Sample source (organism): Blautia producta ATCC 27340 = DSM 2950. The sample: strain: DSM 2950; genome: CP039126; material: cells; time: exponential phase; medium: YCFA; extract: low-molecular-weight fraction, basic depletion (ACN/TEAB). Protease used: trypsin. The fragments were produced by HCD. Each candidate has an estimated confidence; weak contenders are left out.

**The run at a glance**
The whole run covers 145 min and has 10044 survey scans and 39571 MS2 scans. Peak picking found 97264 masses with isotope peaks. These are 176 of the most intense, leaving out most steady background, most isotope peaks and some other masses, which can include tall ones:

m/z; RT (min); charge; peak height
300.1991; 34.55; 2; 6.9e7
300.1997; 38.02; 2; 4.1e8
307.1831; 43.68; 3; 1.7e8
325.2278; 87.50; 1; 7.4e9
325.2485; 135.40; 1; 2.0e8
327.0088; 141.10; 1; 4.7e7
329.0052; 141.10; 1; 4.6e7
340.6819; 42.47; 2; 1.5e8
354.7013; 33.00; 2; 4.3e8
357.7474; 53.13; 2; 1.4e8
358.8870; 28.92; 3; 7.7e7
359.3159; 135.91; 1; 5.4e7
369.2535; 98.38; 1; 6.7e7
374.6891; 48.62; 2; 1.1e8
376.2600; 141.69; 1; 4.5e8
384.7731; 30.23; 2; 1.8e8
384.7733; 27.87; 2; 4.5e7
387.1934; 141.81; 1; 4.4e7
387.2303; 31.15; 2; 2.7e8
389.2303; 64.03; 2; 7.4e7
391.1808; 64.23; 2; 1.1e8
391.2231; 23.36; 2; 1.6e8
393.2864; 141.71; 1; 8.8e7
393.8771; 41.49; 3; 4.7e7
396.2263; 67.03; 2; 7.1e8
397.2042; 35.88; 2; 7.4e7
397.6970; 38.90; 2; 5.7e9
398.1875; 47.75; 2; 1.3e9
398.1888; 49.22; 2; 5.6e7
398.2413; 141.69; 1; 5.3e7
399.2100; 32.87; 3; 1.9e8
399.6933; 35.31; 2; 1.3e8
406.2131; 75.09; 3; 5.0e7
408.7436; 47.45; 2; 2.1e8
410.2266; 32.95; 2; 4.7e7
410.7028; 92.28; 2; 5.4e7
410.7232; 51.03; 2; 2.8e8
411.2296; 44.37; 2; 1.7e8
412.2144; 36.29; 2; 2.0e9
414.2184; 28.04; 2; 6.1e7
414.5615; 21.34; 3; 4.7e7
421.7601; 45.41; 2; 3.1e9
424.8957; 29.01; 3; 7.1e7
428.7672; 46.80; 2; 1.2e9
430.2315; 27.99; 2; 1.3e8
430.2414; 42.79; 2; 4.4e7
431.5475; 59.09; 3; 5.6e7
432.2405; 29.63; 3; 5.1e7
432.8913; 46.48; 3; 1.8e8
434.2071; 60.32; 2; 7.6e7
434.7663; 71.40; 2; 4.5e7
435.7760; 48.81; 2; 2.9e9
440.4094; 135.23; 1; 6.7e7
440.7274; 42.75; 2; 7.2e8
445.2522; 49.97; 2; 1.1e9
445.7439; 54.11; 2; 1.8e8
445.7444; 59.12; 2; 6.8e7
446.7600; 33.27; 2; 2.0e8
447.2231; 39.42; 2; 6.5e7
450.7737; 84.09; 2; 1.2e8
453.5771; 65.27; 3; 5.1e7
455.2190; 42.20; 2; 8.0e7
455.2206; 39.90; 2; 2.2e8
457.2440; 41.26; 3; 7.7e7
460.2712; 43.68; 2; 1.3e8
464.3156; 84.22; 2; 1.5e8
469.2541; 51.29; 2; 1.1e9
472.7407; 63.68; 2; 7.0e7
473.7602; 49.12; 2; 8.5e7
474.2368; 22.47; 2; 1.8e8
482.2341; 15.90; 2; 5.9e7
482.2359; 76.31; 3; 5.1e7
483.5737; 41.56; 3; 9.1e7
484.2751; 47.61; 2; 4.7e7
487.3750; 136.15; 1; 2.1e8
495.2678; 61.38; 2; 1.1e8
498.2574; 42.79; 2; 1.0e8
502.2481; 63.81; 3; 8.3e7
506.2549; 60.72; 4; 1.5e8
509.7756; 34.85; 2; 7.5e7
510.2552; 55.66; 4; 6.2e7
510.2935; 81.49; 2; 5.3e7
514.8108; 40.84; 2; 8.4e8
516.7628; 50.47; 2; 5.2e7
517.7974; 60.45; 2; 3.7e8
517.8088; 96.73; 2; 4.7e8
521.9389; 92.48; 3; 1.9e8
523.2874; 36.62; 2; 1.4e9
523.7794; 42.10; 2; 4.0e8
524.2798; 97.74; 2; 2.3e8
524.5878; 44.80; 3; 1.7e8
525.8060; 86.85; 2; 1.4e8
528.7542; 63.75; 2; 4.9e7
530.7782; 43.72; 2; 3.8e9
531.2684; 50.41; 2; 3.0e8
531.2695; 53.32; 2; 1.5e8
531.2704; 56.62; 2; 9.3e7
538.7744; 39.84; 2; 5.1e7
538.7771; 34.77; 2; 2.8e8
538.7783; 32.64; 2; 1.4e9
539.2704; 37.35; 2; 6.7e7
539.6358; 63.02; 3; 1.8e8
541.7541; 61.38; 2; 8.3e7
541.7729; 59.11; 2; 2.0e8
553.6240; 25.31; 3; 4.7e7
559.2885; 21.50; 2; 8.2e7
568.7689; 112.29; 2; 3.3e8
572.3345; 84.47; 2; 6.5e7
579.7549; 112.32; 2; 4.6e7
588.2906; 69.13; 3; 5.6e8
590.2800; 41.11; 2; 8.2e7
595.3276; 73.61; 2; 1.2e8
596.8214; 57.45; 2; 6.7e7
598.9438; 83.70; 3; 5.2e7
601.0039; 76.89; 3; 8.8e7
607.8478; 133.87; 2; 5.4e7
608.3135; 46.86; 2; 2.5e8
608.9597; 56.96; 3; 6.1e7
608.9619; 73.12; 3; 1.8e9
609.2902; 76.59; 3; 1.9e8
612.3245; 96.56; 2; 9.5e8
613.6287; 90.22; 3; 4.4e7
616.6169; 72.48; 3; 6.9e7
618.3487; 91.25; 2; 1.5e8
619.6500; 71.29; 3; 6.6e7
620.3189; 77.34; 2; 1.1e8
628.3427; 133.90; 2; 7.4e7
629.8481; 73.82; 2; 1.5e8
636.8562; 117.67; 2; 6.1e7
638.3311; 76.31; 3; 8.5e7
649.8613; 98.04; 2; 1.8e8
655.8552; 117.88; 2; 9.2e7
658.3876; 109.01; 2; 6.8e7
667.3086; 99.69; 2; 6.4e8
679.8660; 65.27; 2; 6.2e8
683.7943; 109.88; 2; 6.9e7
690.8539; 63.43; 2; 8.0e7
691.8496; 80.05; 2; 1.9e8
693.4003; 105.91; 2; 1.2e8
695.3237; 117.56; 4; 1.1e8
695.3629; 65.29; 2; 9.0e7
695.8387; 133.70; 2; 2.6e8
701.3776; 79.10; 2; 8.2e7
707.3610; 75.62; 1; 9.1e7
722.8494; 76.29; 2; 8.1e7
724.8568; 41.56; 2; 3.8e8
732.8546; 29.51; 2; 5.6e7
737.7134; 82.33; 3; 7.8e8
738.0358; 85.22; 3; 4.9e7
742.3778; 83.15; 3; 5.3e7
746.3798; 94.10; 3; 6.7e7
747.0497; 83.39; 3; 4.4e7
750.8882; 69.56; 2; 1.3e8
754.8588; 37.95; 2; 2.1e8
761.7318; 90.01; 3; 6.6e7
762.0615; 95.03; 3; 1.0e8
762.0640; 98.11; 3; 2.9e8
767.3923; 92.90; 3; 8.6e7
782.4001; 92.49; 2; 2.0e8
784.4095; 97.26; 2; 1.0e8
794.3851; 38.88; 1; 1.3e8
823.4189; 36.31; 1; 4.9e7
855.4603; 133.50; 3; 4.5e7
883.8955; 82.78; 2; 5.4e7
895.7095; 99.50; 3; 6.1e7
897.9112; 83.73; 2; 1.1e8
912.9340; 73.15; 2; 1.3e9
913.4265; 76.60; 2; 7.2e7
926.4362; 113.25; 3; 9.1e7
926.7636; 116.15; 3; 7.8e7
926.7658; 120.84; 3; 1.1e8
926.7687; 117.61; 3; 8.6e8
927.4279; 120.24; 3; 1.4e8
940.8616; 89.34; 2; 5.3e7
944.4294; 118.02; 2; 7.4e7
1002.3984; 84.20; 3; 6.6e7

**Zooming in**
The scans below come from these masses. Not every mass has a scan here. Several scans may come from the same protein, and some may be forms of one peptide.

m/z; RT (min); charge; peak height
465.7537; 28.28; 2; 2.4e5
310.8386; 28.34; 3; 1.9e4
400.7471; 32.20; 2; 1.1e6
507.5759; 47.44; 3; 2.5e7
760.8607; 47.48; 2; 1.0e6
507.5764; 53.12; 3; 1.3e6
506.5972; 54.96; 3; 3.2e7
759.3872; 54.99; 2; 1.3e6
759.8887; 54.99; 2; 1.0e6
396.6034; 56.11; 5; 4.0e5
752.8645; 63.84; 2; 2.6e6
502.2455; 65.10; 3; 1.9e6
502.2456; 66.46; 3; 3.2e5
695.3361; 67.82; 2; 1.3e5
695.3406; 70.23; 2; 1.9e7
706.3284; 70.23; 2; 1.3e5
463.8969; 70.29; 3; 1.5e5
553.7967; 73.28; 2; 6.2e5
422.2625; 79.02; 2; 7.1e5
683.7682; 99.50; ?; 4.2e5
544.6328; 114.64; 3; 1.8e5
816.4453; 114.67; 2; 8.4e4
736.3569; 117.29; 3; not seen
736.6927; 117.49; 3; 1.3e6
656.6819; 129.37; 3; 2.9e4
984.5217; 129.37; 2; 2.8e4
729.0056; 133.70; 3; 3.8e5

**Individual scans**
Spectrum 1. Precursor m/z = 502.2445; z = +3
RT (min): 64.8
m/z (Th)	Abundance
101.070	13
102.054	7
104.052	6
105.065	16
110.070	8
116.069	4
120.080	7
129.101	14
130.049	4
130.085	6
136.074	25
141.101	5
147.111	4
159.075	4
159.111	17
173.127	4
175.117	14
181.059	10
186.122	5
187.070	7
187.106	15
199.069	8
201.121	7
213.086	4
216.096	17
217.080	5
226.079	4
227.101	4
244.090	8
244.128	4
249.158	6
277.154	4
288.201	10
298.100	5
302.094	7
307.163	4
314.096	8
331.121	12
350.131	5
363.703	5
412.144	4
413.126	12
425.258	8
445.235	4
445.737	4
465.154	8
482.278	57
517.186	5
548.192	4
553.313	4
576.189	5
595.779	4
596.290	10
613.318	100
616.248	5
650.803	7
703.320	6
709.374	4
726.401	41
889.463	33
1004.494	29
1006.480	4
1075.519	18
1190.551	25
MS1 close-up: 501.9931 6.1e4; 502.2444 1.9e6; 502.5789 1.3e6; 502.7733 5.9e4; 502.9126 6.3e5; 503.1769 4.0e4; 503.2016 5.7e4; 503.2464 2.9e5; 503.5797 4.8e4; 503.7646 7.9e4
ID: VSQDADYIMGHLR (prob. 99%)
Fragment assignments:
101.070,imm(Q)
104.052,imm(M)
110.070,imm(H)
136.074,imm(Y)
159.075,DA-CO internal
159.111,a2
175.117,y1
187.070,DA internal
187.106,b2
216.096,SQ internal
244.090,QD internal
249.158,YI-CO internal
277.154,YI internal
288.201,y2
302.094,DAD internal
307.163,y5++
331.121,SQD internal
350.131,ADY internal
363.703,y6++
425.258,y3
445.235,y7++
445.737,y7++ isotope
465.154,DADY internal
482.278,y4
595.779,y10++
596.290,y5-NH3
613.318,y5
616.248,b6
650.803,y11-H2O++
703.320,y12++
709.374,y6-NH3
726.401,y6
889.463,y7
1004.494,y8
1075.519,y9
1190.551,y10

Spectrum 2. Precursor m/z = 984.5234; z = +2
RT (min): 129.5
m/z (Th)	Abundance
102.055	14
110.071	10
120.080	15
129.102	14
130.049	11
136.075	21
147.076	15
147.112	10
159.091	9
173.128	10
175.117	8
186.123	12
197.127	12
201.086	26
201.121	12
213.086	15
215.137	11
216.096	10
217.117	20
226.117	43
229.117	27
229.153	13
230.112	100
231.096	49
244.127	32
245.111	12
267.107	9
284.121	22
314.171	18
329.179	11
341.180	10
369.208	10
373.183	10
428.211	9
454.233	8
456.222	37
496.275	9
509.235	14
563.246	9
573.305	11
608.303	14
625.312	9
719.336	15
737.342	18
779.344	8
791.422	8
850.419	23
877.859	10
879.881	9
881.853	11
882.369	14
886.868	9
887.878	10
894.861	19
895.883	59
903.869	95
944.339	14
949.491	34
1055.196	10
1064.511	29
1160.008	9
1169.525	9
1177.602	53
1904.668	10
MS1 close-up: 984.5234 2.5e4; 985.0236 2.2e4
ID: EHLEVELVDLPQFTVIS (prob. 90%)
Fragment assignments:
102.055,a1
110.071,imm(H)
120.080,imm(F)
201.121,y2-H2O
267.107,b2
373.183,PQF internal
509.235,b4
608.303,b5
719.336,b6-H2O
737.342,b6
791.422,y7
850.419,b7
949.491,b8
1064.511,b9
1177.602,b10

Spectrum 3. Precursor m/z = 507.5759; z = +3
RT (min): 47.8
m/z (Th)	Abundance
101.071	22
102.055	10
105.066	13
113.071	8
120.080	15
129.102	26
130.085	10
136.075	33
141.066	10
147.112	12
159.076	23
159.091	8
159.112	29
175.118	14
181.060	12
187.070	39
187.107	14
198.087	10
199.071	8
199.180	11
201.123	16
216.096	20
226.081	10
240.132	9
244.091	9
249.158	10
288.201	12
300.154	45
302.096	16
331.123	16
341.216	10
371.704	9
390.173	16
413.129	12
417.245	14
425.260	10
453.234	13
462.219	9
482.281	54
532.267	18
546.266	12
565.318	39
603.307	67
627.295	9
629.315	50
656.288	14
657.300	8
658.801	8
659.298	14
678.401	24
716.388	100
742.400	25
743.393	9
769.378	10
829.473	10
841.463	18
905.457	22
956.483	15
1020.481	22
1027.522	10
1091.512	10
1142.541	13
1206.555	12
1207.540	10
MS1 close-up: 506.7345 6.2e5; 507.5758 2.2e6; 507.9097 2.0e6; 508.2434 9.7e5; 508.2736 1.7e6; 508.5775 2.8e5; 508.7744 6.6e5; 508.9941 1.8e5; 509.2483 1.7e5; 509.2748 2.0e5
Relative to scan 1, the neutral mass is about 15.99 Da heavier. The peaks in common include scan 1's b2, y1, y2, y3 and y4. Moved by the same mass, divided by the ion's charge: scan 1's y5 to 629.315, y6 to 742.400, y6++ to 371.704, y7 to 905.457, y7++ to 453.234.
ID: VSQDADYIM(+15.99)GHLR (prob. 99%)
Fragment assignments:
101.071,imm(Q)
136.075,imm(Y)
159.112,a2
175.118,y1
187.107,b2
288.201,y2
302.096,DAD internal
331.123,SQD internal
371.704,y6++
425.260,y3
453.234,y7++
482.281,y4
546.266,y9++
565.318,y5-CH4SO
629.315,y5
658.801,y11-H2O++
659.298,y11-NH3++
678.401,y6-CH4SO
742.400,y6
841.463,y7-CH4SO
905.457,y7
1020.481,y8
1027.522,y9-CH4SO
1206.555,y10

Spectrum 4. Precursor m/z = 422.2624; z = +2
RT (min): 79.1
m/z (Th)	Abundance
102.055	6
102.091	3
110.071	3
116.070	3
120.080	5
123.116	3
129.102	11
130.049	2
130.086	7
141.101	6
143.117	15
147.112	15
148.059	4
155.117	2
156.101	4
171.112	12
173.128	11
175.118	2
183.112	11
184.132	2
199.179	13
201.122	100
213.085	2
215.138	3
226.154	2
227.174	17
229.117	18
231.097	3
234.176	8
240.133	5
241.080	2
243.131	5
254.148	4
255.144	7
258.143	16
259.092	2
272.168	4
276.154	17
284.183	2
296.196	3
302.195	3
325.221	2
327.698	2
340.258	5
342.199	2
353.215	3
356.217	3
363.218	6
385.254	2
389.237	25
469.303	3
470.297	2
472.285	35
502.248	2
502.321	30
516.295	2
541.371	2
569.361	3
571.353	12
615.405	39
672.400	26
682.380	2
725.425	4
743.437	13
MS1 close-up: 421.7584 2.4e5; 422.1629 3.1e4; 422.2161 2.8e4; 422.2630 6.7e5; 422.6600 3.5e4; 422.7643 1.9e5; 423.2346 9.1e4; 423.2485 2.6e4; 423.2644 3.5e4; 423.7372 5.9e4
ID: DLIILEK (prob. 80%) / anything else (prob. 20%)
Fragment assignments:
102.055,imm(E)
129.102,y1-H2O
130.086,y1-NH3
147.112,y1
199.179,LI-CO internal
201.122,a2
215.138,LE-CO internal
227.174,LI internal
229.117,b2
243.131,LE internal
258.143,y2-H2O
276.154,y2
340.258,LII internal
342.199,b3
356.217,ILE internal
389.237,y3
469.303,IILE internal
502.321,y4
615.405,y5

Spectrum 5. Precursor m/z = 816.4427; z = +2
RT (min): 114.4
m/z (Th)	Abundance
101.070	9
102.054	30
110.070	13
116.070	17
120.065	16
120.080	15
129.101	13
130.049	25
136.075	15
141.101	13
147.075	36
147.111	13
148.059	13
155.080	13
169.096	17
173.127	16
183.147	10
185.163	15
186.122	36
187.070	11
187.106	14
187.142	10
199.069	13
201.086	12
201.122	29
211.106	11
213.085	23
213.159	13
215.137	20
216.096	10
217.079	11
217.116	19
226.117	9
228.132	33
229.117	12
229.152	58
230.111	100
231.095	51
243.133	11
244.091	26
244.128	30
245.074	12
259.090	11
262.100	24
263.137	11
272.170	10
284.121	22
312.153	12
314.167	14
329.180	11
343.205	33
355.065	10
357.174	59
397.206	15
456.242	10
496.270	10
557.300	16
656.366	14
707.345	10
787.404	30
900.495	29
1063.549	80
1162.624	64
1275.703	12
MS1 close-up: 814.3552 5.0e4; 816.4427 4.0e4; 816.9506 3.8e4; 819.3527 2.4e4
ID: LNEIVYLMVVDAPR (prob. 99%)
Fragment assignments:
102.054,imm(E)
136.075,imm(Y)
211.106,b2-NH3
228.132,b2
272.170,y2
284.121,DAP internal
314.167,VVD internal
329.180,a3
343.205,y3
357.174,b3
456.242,NEIV internal
557.300,y5
656.366,y6
787.404,y7
900.495,y8
1063.549,y9
1162.624,y10
1275.703,y11

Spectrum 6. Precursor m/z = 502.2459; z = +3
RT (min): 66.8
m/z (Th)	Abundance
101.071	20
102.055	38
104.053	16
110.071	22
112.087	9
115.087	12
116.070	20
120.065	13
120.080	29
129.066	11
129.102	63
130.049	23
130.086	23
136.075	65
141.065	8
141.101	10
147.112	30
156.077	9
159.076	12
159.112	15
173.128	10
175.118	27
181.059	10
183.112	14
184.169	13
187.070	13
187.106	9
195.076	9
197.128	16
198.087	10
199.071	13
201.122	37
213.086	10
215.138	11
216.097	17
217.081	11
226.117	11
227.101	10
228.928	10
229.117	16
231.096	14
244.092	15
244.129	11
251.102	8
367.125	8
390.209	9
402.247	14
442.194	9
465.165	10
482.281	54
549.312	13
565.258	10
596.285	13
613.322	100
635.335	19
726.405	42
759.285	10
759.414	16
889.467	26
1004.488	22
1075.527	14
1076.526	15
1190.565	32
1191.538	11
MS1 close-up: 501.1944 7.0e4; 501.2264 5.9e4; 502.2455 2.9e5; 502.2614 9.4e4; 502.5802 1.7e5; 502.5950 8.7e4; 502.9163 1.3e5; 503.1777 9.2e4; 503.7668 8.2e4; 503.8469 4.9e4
The same precursor as scan 1, but 2 min later. Shared peaks include scan 1's y1, y4, y5, y6, y7, y8, y9 and y10.
ID: VSQDADYIMGHLR (prob. 99%)
Fragment assignments:
101.071,imm(Q)
104.053,imm(M)
110.071,imm(H)
112.087,imm(R-NH3)
136.075,imm(Y)
159.112,a2
175.118,y1
187.106,b2
482.281,y4
613.322,y5
726.405,y6
889.467,y7
1004.488,y8
1075.527,y9
1076.526,y9 isotope
1190.565,y10

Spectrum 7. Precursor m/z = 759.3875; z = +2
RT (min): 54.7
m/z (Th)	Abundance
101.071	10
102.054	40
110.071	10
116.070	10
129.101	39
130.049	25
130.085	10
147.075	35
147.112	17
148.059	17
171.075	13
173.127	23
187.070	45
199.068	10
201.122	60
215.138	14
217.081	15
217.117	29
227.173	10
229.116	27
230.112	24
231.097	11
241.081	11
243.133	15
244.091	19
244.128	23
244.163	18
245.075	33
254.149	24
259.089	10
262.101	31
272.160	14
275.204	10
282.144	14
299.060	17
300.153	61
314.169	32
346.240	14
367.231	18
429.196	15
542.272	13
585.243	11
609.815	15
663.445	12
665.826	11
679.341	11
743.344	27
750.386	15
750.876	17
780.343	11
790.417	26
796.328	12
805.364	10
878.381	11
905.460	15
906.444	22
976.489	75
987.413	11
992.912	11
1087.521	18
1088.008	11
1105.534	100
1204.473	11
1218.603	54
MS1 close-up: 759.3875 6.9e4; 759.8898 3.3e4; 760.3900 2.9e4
ID: EGIIEADSLEDAKK (prob. 99%)
Fragment assignments:
102.054,a1
129.101,y1-H2O
130.085,y1-NH3
147.112,y1
173.127,SL-CO internal
187.070,b2
201.122,SL internal
215.138,IE-CO internal
217.081,ED-CO internal
227.173,II internal
243.133,IE internal
245.075,ED internal
272.160,a3
275.204,y2
282.144,b3-H2O
300.153,b3
314.169,IEA internal
346.240,y3
429.196,IEAD internal
542.272,b5
609.815,y11++
750.386,parent-H2O++
750.876,parent-NH3++
790.417,y7
905.460,y8
976.489,y9
1087.521,y10-H2O
1105.534,y10
1218.603,y11

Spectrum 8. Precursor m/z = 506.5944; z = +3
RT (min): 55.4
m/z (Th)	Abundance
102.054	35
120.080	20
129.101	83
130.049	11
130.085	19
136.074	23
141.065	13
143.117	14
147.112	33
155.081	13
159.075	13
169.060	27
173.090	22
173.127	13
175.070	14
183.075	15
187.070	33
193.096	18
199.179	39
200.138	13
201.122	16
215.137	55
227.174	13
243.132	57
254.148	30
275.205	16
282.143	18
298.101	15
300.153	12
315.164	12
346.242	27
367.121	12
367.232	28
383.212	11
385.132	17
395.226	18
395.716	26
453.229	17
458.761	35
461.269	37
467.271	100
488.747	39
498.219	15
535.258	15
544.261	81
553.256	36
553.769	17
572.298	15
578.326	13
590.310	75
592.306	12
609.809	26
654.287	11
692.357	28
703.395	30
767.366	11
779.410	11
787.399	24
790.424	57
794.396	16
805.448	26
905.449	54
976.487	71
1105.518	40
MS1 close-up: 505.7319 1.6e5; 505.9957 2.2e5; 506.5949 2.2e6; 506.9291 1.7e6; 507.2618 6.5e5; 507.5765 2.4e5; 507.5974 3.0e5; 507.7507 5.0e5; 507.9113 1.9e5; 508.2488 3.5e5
Same neutral mass as scan 7, in a different charge state. Recurring here: scan 7's b3, y1, y2, y3, y7, y8, y9 and y11++.
ID: EGIIEADSLEDAKK (prob. 99%)
Fragment assignments:
102.054,a1
129.101,y1-H2O
130.085,y1-NH3
147.112,y1
159.075,a2
169.060,b2-H2O
173.127,SL-CO internal
187.070,b2
199.179,II-CO internal
200.138,AK internal
201.122,SL internal
215.137,IE-CO internal
227.174,II internal
243.132,IE internal
275.205,y2
282.143,b3-H2O
300.153,b3
315.164,DAK internal
346.242,y3
395.226,b4-H2O
395.716,y7++
453.229,y8++
461.269,y4
488.747,y9++
544.261,y10-H2O++
572.298,y5-H2O
590.310,y5
609.809,y11++
703.395,y6
790.424,y7
905.449,y8
976.487,y9

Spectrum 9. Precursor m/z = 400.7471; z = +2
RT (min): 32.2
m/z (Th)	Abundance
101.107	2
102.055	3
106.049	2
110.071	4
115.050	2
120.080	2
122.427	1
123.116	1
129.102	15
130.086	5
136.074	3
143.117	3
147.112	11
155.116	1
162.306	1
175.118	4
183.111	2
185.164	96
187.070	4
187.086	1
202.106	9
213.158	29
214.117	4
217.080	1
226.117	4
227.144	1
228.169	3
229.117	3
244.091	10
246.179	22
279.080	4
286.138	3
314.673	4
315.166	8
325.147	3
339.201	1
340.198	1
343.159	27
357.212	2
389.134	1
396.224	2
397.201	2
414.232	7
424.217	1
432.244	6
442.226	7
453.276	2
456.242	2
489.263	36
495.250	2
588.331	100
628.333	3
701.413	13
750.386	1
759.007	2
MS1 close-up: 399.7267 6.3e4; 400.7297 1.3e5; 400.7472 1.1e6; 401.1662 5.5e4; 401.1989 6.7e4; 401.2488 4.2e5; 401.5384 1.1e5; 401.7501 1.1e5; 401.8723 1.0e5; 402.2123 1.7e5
ID: VIVGGEVK (prob. 95%)
Fragment assignments:
101.107,imm(K)
102.055,imm(E)
115.050,GG internal
129.102,y1-H2O
130.086,y1-NH3
147.112,y1
185.164,a2
187.070,GE internal
213.158,b2
214.117,VGG internal
228.169,y2-H2O
229.117,EV internal
244.091,GGE internal
246.179,y2
286.138,GEV internal
343.159,VGGE internal
357.212,y3-H2O
414.232,y4-H2O
432.244,y4
489.263,y5
588.331,y6
701.413,y7

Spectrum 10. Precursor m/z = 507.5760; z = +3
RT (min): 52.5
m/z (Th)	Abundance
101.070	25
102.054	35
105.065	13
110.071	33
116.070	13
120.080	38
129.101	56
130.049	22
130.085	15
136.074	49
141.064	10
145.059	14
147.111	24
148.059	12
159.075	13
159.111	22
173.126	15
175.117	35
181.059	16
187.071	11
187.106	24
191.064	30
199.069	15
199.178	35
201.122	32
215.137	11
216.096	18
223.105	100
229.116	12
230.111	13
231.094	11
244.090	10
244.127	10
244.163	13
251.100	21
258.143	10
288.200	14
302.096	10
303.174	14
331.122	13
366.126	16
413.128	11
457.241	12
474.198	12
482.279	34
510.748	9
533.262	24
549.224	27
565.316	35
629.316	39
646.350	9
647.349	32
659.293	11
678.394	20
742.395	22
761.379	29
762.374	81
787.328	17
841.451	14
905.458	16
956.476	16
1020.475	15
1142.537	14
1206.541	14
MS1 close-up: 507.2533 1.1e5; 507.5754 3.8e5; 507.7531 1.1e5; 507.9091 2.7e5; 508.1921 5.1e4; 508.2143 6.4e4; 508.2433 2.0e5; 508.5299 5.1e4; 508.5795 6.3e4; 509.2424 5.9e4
The same precursor as scan 3, but 5 min later. Shared peaks include that scan's y1, y2, y4, y5, y6, y7, y8 and y10.
ID: VSQDADYIM(+15.99)GHLR (prob. 99%)
Fragment assignments:
101.070,imm(Q)
110.071,imm(H)
136.074,imm(Y)
159.111,a2
175.117,y1
187.106,b2
288.200,y2
302.096,DAD internal
331.122,SQD internal
482.279,y4
510.748,y8++
565.316,y5-CH4SO
629.316,y5
659.293,y11-NH3++
678.394,y6-CH4SO
742.395,y6
905.458,y7
1020.475,y8
1206.541,y10

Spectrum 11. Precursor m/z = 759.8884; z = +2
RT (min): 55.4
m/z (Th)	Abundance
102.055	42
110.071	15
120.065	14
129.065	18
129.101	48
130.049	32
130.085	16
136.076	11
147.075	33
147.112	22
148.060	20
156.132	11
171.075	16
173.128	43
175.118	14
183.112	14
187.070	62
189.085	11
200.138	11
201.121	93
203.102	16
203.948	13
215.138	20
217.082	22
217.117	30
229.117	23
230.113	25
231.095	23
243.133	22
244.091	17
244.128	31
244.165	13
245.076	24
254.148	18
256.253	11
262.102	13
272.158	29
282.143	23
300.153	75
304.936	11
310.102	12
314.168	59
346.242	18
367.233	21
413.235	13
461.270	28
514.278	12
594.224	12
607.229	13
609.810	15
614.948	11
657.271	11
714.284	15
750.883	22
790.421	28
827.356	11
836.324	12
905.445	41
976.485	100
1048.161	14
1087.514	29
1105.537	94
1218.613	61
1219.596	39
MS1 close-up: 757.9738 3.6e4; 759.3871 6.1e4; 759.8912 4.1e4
ID: EGIIEADSLEDAKK with an M+1 precursor (prob. 99%)
Fragment assignments:
102.055,a1
129.101,y1-H2O
130.085,y1-NH3
147.112,y1
173.128,SL-CO internal
183.112,SL-H2O internal
187.070,b2
200.138,AK internal
201.121,SL internal
215.138,IE-CO internal
217.082,ED-CO internal
243.133,IE internal
245.076,ED internal
272.158,a3
282.143,b3-H2O
300.153,b3
314.168,IEA internal
346.242,y3
413.235,b4
461.270,y4
609.810,y11++
790.421,y7
905.445,y8
976.485,y9
1087.514,y10-H2O
1105.537,y10
1218.613,y11

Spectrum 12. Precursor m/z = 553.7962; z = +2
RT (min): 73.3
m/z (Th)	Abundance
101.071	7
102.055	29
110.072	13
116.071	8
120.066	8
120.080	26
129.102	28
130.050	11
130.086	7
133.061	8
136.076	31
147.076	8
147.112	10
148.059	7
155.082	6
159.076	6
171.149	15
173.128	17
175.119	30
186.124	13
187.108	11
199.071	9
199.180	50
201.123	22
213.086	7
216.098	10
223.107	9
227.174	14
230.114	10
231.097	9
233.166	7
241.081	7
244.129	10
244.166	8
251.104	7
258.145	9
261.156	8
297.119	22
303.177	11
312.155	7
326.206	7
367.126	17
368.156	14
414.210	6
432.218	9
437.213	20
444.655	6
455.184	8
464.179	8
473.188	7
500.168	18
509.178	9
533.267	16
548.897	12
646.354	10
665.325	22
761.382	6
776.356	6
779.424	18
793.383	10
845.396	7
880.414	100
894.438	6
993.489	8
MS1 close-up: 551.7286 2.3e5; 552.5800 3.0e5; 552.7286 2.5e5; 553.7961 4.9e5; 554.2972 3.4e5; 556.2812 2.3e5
ID: LISQLDFDR (prob. 99%)
Fragment assignments:
101.071,imm(Q)
120.080,imm(F)
175.119,y1
199.180,a2
227.174,b2
437.213,y3
665.325,y5
776.356,y6-NH3
793.383,y6
880.414,y7
993.489,y8

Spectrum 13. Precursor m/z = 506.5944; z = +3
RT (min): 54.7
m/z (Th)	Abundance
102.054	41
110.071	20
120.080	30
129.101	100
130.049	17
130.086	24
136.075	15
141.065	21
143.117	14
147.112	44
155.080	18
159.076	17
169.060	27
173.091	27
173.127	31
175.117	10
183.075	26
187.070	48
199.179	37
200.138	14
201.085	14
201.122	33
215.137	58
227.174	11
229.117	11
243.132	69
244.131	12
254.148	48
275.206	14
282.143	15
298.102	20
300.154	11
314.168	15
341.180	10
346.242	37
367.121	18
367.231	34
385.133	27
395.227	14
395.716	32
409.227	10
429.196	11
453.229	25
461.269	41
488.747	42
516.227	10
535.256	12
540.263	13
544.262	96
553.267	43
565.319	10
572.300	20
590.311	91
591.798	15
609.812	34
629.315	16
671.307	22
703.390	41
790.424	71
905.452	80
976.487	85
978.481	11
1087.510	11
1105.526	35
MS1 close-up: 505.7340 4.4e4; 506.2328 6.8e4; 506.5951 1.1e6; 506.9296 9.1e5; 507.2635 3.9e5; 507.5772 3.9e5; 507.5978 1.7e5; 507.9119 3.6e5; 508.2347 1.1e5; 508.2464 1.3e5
The same precursor as scan 8. Shared peaks include scan 8's y6, y7, y7++, y8, y8++, y9, y9++ and y11++.
ID: EGIIEADSLEDAKK (prob. 99%)
Fragment assignments:
102.054,a1
129.101,y1-H2O
130.086,y1-NH3
147.112,y1
159.076,a2
169.060,b2-H2O
173.091,EA-CO internal
173.127,SL-CO internal
183.075,EA-H2O internal
187.070,b2
199.179,II-CO internal
200.138,AK internal
201.085,EA internal
201.122,SL internal
215.137,IE-CO internal
227.174,II internal
243.132,IE internal
275.206,y2
282.143,b3-H2O
300.154,b3
314.168,IEA internal
346.242,y3
395.227,b4-H2O
395.716,y7++
429.196,IEAD internal
453.229,y8++
461.269,y4
488.747,y9++
544.262,y10-H2O++
553.267,y10++
572.300,y5-H2O
590.311,y5
609.812,y11++
703.390,y6
790.424,y7
905.452,y8
976.487,y9
1087.510,y10-H2O
1105.526,y10

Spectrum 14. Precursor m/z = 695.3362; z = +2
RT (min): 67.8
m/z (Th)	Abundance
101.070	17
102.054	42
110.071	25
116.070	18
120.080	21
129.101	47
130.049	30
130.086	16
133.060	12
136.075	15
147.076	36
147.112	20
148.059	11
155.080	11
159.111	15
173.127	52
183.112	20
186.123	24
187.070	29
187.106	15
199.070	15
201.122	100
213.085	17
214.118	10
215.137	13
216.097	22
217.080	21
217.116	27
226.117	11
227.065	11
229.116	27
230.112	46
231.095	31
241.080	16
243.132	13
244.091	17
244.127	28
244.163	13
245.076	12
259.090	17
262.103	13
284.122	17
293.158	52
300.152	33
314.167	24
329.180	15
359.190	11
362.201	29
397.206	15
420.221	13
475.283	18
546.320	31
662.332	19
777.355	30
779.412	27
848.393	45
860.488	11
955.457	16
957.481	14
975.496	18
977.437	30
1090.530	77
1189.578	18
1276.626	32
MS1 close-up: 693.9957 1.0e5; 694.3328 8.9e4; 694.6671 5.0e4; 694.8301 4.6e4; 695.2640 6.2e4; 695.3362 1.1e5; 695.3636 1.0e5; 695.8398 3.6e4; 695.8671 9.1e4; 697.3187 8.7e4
Compared with scan 7, this peptide measures about 128.10 Da lighter. The peaks in common include scan 7's b2, b3 and y1. Moved by the same mass: that scan's y8 to 777.355 (y7 here), y9 to 848.393 (y8 here), y10 to 977.437 (y9 here).
ID: EGIIEADSLEDAK (prob. 90%)
Fragment assignments:
102.054,a1
129.101,y1-H2O
130.086,y1-NH3
147.112,y1
187.070,b2
201.122,y2-NH3
300.152,b3
314.167,IEA internal
662.332,y6
777.355,y7
848.393,y8
977.437,y9
1090.530,y10
Further peaks fit a co-eluting peptide: ISVDDSNIALTNK, 2+, precursor 695.36. Ions: y3 362.201, y4 475.283, y5 546.320, y12 1276.626

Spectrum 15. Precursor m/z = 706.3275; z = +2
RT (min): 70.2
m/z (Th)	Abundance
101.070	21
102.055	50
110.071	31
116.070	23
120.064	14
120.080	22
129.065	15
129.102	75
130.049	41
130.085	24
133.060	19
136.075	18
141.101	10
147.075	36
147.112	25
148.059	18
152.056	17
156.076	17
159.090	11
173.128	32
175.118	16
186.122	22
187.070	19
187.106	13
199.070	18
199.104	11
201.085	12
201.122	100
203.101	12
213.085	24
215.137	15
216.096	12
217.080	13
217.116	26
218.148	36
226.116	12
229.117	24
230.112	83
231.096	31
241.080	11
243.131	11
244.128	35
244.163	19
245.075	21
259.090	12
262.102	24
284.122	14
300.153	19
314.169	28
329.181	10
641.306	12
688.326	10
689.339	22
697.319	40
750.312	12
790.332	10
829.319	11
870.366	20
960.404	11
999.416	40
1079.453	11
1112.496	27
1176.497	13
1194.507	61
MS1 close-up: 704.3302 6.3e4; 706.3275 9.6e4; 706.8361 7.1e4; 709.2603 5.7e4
Compared with scan 14, the neutral mass is about 21.98 Da heavier. Shared peaks include scan 14's b2, b3 and y1. Moved by the same mass: scan 14's y8 to 870.366, y9 to 999.416, y10 to 1112.496.
ID: EGIIEADSLEDAK plus a sodium ion in place of a proton (+21.982 Da), site not determined (prob. 90%)
Fragment assignments:
102.055,a1
129.102,y1-H2O
130.085,y1-NH3
147.112,y1
187.070,b2
201.122,y2-NH3
218.148,y2
300.153,b3
314.169,IEA internal
697.319,parent-H2O++
870.366,y8
999.416,y9
1112.496,y10
1176.497,b11-H2O
1194.507,b11

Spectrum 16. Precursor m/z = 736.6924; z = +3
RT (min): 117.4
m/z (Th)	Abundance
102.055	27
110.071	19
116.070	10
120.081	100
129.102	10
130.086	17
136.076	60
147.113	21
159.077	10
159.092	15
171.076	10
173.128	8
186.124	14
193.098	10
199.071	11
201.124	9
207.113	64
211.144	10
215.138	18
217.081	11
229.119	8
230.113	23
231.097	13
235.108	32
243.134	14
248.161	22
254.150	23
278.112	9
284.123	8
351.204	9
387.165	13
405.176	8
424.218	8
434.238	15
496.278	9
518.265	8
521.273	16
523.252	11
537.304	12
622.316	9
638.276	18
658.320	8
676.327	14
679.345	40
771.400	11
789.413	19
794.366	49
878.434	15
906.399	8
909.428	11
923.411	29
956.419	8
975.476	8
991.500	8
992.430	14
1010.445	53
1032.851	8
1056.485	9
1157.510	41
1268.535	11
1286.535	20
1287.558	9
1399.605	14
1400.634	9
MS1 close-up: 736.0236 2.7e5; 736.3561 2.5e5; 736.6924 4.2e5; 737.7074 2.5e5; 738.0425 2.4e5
ID: AYSTIGTILEFSEDGTSWTK with an M+2 precursor (prob. 99%)
Fragment assignments:
102.055,imm(E)
116.070,y2-NH3++
120.081,imm(F)
129.102,y1-H2O
130.086,y1-NH3
136.076,imm(Y)
147.113,y1
159.077,GT internal
159.092,imm(W)
199.071,SE-H2O internal
207.113,a2
215.138,TI internal
217.081,SE internal
235.108,b2
243.134,LE internal
248.161,y2
405.176,b4-H2O
434.238,y3
518.265,b5-H2O
521.273,y4
622.316,y5
676.327,b7-H2O
679.345,y6
789.413,b8-H2O
794.366,y7
923.411,y8
992.430,y9-H2O
1010.445,y9
1157.510,y10
1268.535,y11-H2O
1286.535,y11

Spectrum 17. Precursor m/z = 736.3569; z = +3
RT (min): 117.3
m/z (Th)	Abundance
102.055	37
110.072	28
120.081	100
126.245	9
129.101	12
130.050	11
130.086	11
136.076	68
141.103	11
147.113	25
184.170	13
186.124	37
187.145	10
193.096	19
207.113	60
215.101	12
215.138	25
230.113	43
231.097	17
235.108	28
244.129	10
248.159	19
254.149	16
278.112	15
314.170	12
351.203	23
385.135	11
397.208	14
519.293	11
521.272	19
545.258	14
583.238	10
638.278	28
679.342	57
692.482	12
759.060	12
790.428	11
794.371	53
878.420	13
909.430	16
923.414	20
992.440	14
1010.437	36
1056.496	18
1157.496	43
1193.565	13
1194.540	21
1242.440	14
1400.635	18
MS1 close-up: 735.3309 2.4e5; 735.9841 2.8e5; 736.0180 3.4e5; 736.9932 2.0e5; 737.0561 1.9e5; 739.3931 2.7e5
ID: AYSTIGTILEFSEDGTSWTK with an M+1 precursor (prob. 90%)
Fragment assignments:
102.055,imm(E)
120.081,imm(F)
129.101,y1-H2O
130.086,y1-NH3
136.076,imm(Y)
147.113,y1
187.145,TI-CO internal
207.113,a2
215.138,TI internal
235.108,b2
248.159,y2
521.272,y4
679.342,y6
794.371,y7
923.414,y8
992.440,y9-H2O
1010.437,y9
1157.496,y10

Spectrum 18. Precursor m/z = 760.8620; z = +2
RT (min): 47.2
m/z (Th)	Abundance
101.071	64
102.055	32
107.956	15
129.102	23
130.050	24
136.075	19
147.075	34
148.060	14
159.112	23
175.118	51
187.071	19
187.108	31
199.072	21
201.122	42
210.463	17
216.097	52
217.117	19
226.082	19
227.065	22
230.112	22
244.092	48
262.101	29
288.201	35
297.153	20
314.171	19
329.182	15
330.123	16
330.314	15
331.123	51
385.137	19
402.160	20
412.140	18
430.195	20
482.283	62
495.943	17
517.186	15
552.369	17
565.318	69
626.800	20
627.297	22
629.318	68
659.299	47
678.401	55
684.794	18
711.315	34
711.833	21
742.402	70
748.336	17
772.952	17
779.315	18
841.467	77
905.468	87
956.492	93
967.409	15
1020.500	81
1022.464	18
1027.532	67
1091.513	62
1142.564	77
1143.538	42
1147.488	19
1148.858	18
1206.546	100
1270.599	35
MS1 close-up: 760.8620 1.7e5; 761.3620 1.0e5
Same neutral mass as scan 10, at another charge, but 5 min earlier. Recurring here: scan 10's b2, y1, y2, y4, y5, y6, y7 and y10.
ID: VSQDADYIM(+15.99)GHLR (prob. 99%)
Fragment assignments:
101.071,imm(Q)
136.075,imm(Y)
159.112,a2
175.118,y1
187.108,b2
288.201,y2
297.153,b3-H2O
331.123,SQD internal
402.160,SQDA internal
430.195,b4
482.283,y4
565.318,y5-CH4SO
629.318,y5
659.299,y11-NH3++
678.401,y6-CH4SO
711.315,y12++
742.402,y6
779.315,b7
841.467,y7-CH4SO
905.468,y7
956.492,y8-CH4SO
1020.500,y8
1027.532,y9-CH4SO
1091.513,y9
1142.564,y10-CH4SO
1206.546,y10

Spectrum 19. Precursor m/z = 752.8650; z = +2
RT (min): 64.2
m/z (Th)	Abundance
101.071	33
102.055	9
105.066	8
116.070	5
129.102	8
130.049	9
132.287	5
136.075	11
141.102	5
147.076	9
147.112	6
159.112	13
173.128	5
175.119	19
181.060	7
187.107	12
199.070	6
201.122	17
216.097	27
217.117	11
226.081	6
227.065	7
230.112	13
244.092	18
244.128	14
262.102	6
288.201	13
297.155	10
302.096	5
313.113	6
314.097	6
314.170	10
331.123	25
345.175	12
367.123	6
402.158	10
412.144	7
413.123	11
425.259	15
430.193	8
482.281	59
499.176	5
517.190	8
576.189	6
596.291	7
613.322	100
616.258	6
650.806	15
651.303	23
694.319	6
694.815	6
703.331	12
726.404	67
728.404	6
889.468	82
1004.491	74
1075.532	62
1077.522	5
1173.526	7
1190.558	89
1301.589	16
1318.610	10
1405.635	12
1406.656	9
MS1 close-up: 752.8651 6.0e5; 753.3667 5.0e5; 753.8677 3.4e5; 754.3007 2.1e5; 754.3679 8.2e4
The same neutral mass as scan 6, in a different charge state, but 3 min earlier. Shared peaks include scan 6's y1, y4, y5, y6, y7, y8, y9 and y10.
ID: VSQDADYIMGHLR (prob. 99%)
Fragment assignments:
101.071,imm(Q)
136.075,imm(Y)
159.112,a2
175.119,y1
187.107,b2
216.097,SQ internal
244.092,QD internal
288.201,y2
297.155,b3-H2O
302.096,DAD internal
313.113,SQD-H2O internal
331.123,SQD internal
402.158,SQDA internal
425.259,y3
430.193,b4
482.281,y4
596.291,y5-NH3
613.322,y5
616.258,b6
650.806,y11-H2O++
651.303,y11-NH3++
694.319,y12-H2O++
694.815,y12-NH3++
703.331,y12++
726.404,y6
889.468,y7
1004.491,y8
1075.532,y9
1173.526,y10-NH3
1190.558,y10
1301.589,y11-NH3
1318.610,y11
1405.635,y12

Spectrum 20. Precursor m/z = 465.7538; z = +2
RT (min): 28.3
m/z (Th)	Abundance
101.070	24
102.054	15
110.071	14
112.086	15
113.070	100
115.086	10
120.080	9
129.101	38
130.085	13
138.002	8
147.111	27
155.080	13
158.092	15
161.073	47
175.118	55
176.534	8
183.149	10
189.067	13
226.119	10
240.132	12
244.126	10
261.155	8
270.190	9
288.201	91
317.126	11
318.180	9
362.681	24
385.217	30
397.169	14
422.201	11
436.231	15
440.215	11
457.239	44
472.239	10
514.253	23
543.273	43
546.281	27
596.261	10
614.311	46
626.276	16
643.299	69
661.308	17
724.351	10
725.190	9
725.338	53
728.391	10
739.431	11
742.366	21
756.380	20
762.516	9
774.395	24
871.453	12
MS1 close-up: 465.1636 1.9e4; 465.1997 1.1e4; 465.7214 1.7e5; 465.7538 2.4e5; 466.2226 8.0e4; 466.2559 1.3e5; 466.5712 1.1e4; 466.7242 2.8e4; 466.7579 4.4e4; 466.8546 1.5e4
ID: RIDEELR (prob. 99%)
Fragment assignments:
102.054,imm(E)
112.086,imm(R-NH3)
158.092,y1-NH3
175.118,y1
270.190,b2
288.201,y2
385.217,b3
457.239,parent-NH3++
514.253,b4
546.281,y4
626.276,b5-NH3
643.299,b5
661.308,y5
728.391,a6
756.380,b6
774.395,y6

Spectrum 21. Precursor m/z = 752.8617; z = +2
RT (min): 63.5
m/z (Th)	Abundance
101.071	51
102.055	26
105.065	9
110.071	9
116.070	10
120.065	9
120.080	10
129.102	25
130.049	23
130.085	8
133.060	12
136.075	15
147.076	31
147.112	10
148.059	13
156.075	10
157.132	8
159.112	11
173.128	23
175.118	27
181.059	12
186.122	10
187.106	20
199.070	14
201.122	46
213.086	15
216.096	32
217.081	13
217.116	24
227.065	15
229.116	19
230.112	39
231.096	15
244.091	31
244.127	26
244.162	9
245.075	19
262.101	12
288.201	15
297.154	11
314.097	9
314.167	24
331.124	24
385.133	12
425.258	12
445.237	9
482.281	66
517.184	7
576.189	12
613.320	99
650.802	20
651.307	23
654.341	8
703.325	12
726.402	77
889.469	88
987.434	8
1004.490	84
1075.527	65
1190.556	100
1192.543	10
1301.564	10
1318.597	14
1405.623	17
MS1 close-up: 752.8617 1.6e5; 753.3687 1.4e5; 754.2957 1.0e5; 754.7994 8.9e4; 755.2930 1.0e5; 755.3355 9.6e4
The same neutral mass as scan 1, at another charge. The peaks in common include scan 1's y5, y6, y7, y7++, y8, y9, y10 and y12++.
ID: VSQDADYIMGHLR (prob. 99%)
Fragment assignments:
101.071,imm(Q)
110.071,imm(H)
136.075,imm(Y)
159.112,a2
175.118,y1
187.106,b2
216.096,SQ internal
244.091,QD internal
288.201,y2
297.154,b3-H2O
331.124,SQD internal
425.258,y3
445.237,y7++
482.281,y4
613.320,y5
650.802,y11-H2O++
651.307,y11-H2O++ isotope
703.325,y12++
726.402,y6
889.469,y7
1004.490,y8
1075.527,y9
1190.556,y10

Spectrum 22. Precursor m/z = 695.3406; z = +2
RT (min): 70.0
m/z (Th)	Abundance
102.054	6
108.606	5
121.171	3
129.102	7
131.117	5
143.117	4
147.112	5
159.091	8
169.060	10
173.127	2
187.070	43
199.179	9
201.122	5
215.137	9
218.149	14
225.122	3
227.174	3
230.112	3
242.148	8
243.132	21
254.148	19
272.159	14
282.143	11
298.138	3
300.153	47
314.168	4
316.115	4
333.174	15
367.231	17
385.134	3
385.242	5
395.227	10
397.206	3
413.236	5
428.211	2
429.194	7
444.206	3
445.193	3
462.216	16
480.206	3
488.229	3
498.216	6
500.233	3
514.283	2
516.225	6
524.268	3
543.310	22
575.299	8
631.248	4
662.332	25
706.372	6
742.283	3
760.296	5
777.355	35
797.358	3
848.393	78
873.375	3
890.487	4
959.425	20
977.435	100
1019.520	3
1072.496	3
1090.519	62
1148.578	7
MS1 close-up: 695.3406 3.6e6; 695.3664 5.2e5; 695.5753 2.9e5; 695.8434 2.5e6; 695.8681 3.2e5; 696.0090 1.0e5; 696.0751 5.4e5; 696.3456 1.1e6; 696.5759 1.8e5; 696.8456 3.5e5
Same precursor as scan 14, but 2 min later. Recurring here: scan 14's b2, b3, y1, y6, y7, y8, y9 and y10.
ID: EGIIEADSLEDAK (prob. 99%)
Fragment assignments:
102.054,a1
129.102,y1-H2O
147.112,y1
169.060,b2-H2O
187.070,b2
199.179,II-CO internal
201.122,y2-NH3
215.137,IE-CO internal
218.149,y2
225.122,IE-H2O internal
227.174,II internal
243.132,IE internal
272.159,a3
282.143,b3-H2O
300.153,b3
314.168,IEA internal
333.174,y3
385.242,a4
395.227,b4-H2O
413.236,b4
429.194,IEAD internal
444.206,y4-H2O
445.193,y4-NH3
462.216,y4
524.268,b5-H2O
575.299,y5
662.332,y6
777.355,y7
797.358,b8-H2O
848.393,y8
959.425,y9-H2O
977.435,y9
1090.519,y10

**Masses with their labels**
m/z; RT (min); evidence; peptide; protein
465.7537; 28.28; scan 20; RIDEELR; Uncharacterized protein (A0ABX6JAQ0)
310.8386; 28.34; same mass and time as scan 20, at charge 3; RIDEELR; Uncharacterized protein (A0ABX6JAQ0)
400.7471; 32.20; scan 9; VIVGGEVK; Sulfide/dihydroorotate dehydrogenase-like FAD/NAD-binding protein (A0ABX6J3Q8)
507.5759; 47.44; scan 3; VSQDADYIM(+15.99)GHLR; Uncharacterized protein (A0ABX6JAL3)
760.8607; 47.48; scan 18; VSQDADYIM(+15.99)GHLR; Uncharacterized protein (A0ABX6JAL3)
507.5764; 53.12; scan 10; VSQDADYIM(+15.99)GHLR; Uncharacterized protein (A0ABX6JAL3)
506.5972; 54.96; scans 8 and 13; EGIIEADSLEDAKK; Uncharacterized protein (A0ABX6JAL3)
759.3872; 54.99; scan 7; EGIIEADSLEDAKK; Uncharacterized protein (A0ABX6JAL3)
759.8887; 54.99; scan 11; EGIIEADSLEDAKK with an M+1 precursor; Uncharacterized protein (A0ABX6JAL3)
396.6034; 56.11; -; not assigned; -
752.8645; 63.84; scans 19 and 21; VSQDADYIMGHLR; Uncharacterized protein (A0ABX6JAL3)
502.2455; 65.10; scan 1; VSQDADYIMGHLR; Uncharacterized protein (A0ABX6JAL3)
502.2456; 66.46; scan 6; VSQDADYIMGHLR; Uncharacterized protein (A0ABX6JAL3)
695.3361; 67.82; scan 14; EGIIEADSLEDAK; Uncharacterized protein (A0ABX6JAL3)
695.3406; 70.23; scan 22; EGIIEADSLEDAK; Uncharacterized protein (A0ABX6JAL3)
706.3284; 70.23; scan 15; EGIIEADSLEDAK with a sodium ion in place of a proton (+21.982 Da); the site is not settled; Uncharacterized protein (A0ABX6JAL3)
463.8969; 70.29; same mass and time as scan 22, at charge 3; EGIIEADSLEDAK; Uncharacterized protein (A0ABX6JAL3)
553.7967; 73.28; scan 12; LISQLDFDR; Uncharacterized protein (A0ABX6JAQ0)
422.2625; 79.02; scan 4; DLIILEK (uncertain); Sulfide/dihydroorotate dehydrogenase-like FAD/NAD-binding protein (A0ABX6J3Q8), if the peptide is right
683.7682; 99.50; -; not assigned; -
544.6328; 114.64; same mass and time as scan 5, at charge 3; LNEIVYLMVVDAPR; Sulfide/dihydroorotate dehydrogenase-like FAD/NAD-binding protein (A0ABX6J3Q8)
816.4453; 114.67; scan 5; LNEIVYLMVVDAPR; Sulfide/dihydroorotate dehydrogenase-like FAD/NAD-binding protein (A0ABX6J3Q8)
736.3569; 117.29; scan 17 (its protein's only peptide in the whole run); AYSTIGTILEFSEDGTSWTK with an M+1 precursor; Phage tail protein (A0ABX6JAR1) (rests on one peptide)
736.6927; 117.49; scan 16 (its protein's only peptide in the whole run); AYSTIGTILEFSEDGTSWTK with an M+2 precursor; Phage tail protein (A0ABX6JAR1) (rests on one peptide)
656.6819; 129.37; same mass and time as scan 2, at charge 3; EHLEVELVDLPQFTVIS; Uncharacterized protein (A0ABX6JAQ0)
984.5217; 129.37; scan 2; EHLEVELVDLPQFTVIS; Uncharacterized protein (A0ABX6JAQ0)
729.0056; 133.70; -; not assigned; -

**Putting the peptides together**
- Scans 1, 3, 6, 7, 8, 10, 11, 13, 14, 15, 18, 19, 21 and 22: 3 peptides of Uncharacterized protein (GXM18_17680, A0ABX6JAL3). These scans cover residues 6-18 and 23-36 of its 85 residues.
- Scans 2, 12 and 20: 3 peptides of Uncharacterized protein (GXM18_17725, A0ABX6JAQ0). These scans cover residues 32-38, 77-85 and 221-237 of its 237 residues.
- Scans 5 and 9: 2 peptides of Sulfide/dihydroorotate dehydrogenase-like FAD/NAD-binding protein (GXM18_03980, A0ABX6J3Q8). These scans cover residues 10-23 and 234-241 of its 295 residues. Scan 4 may belong here too.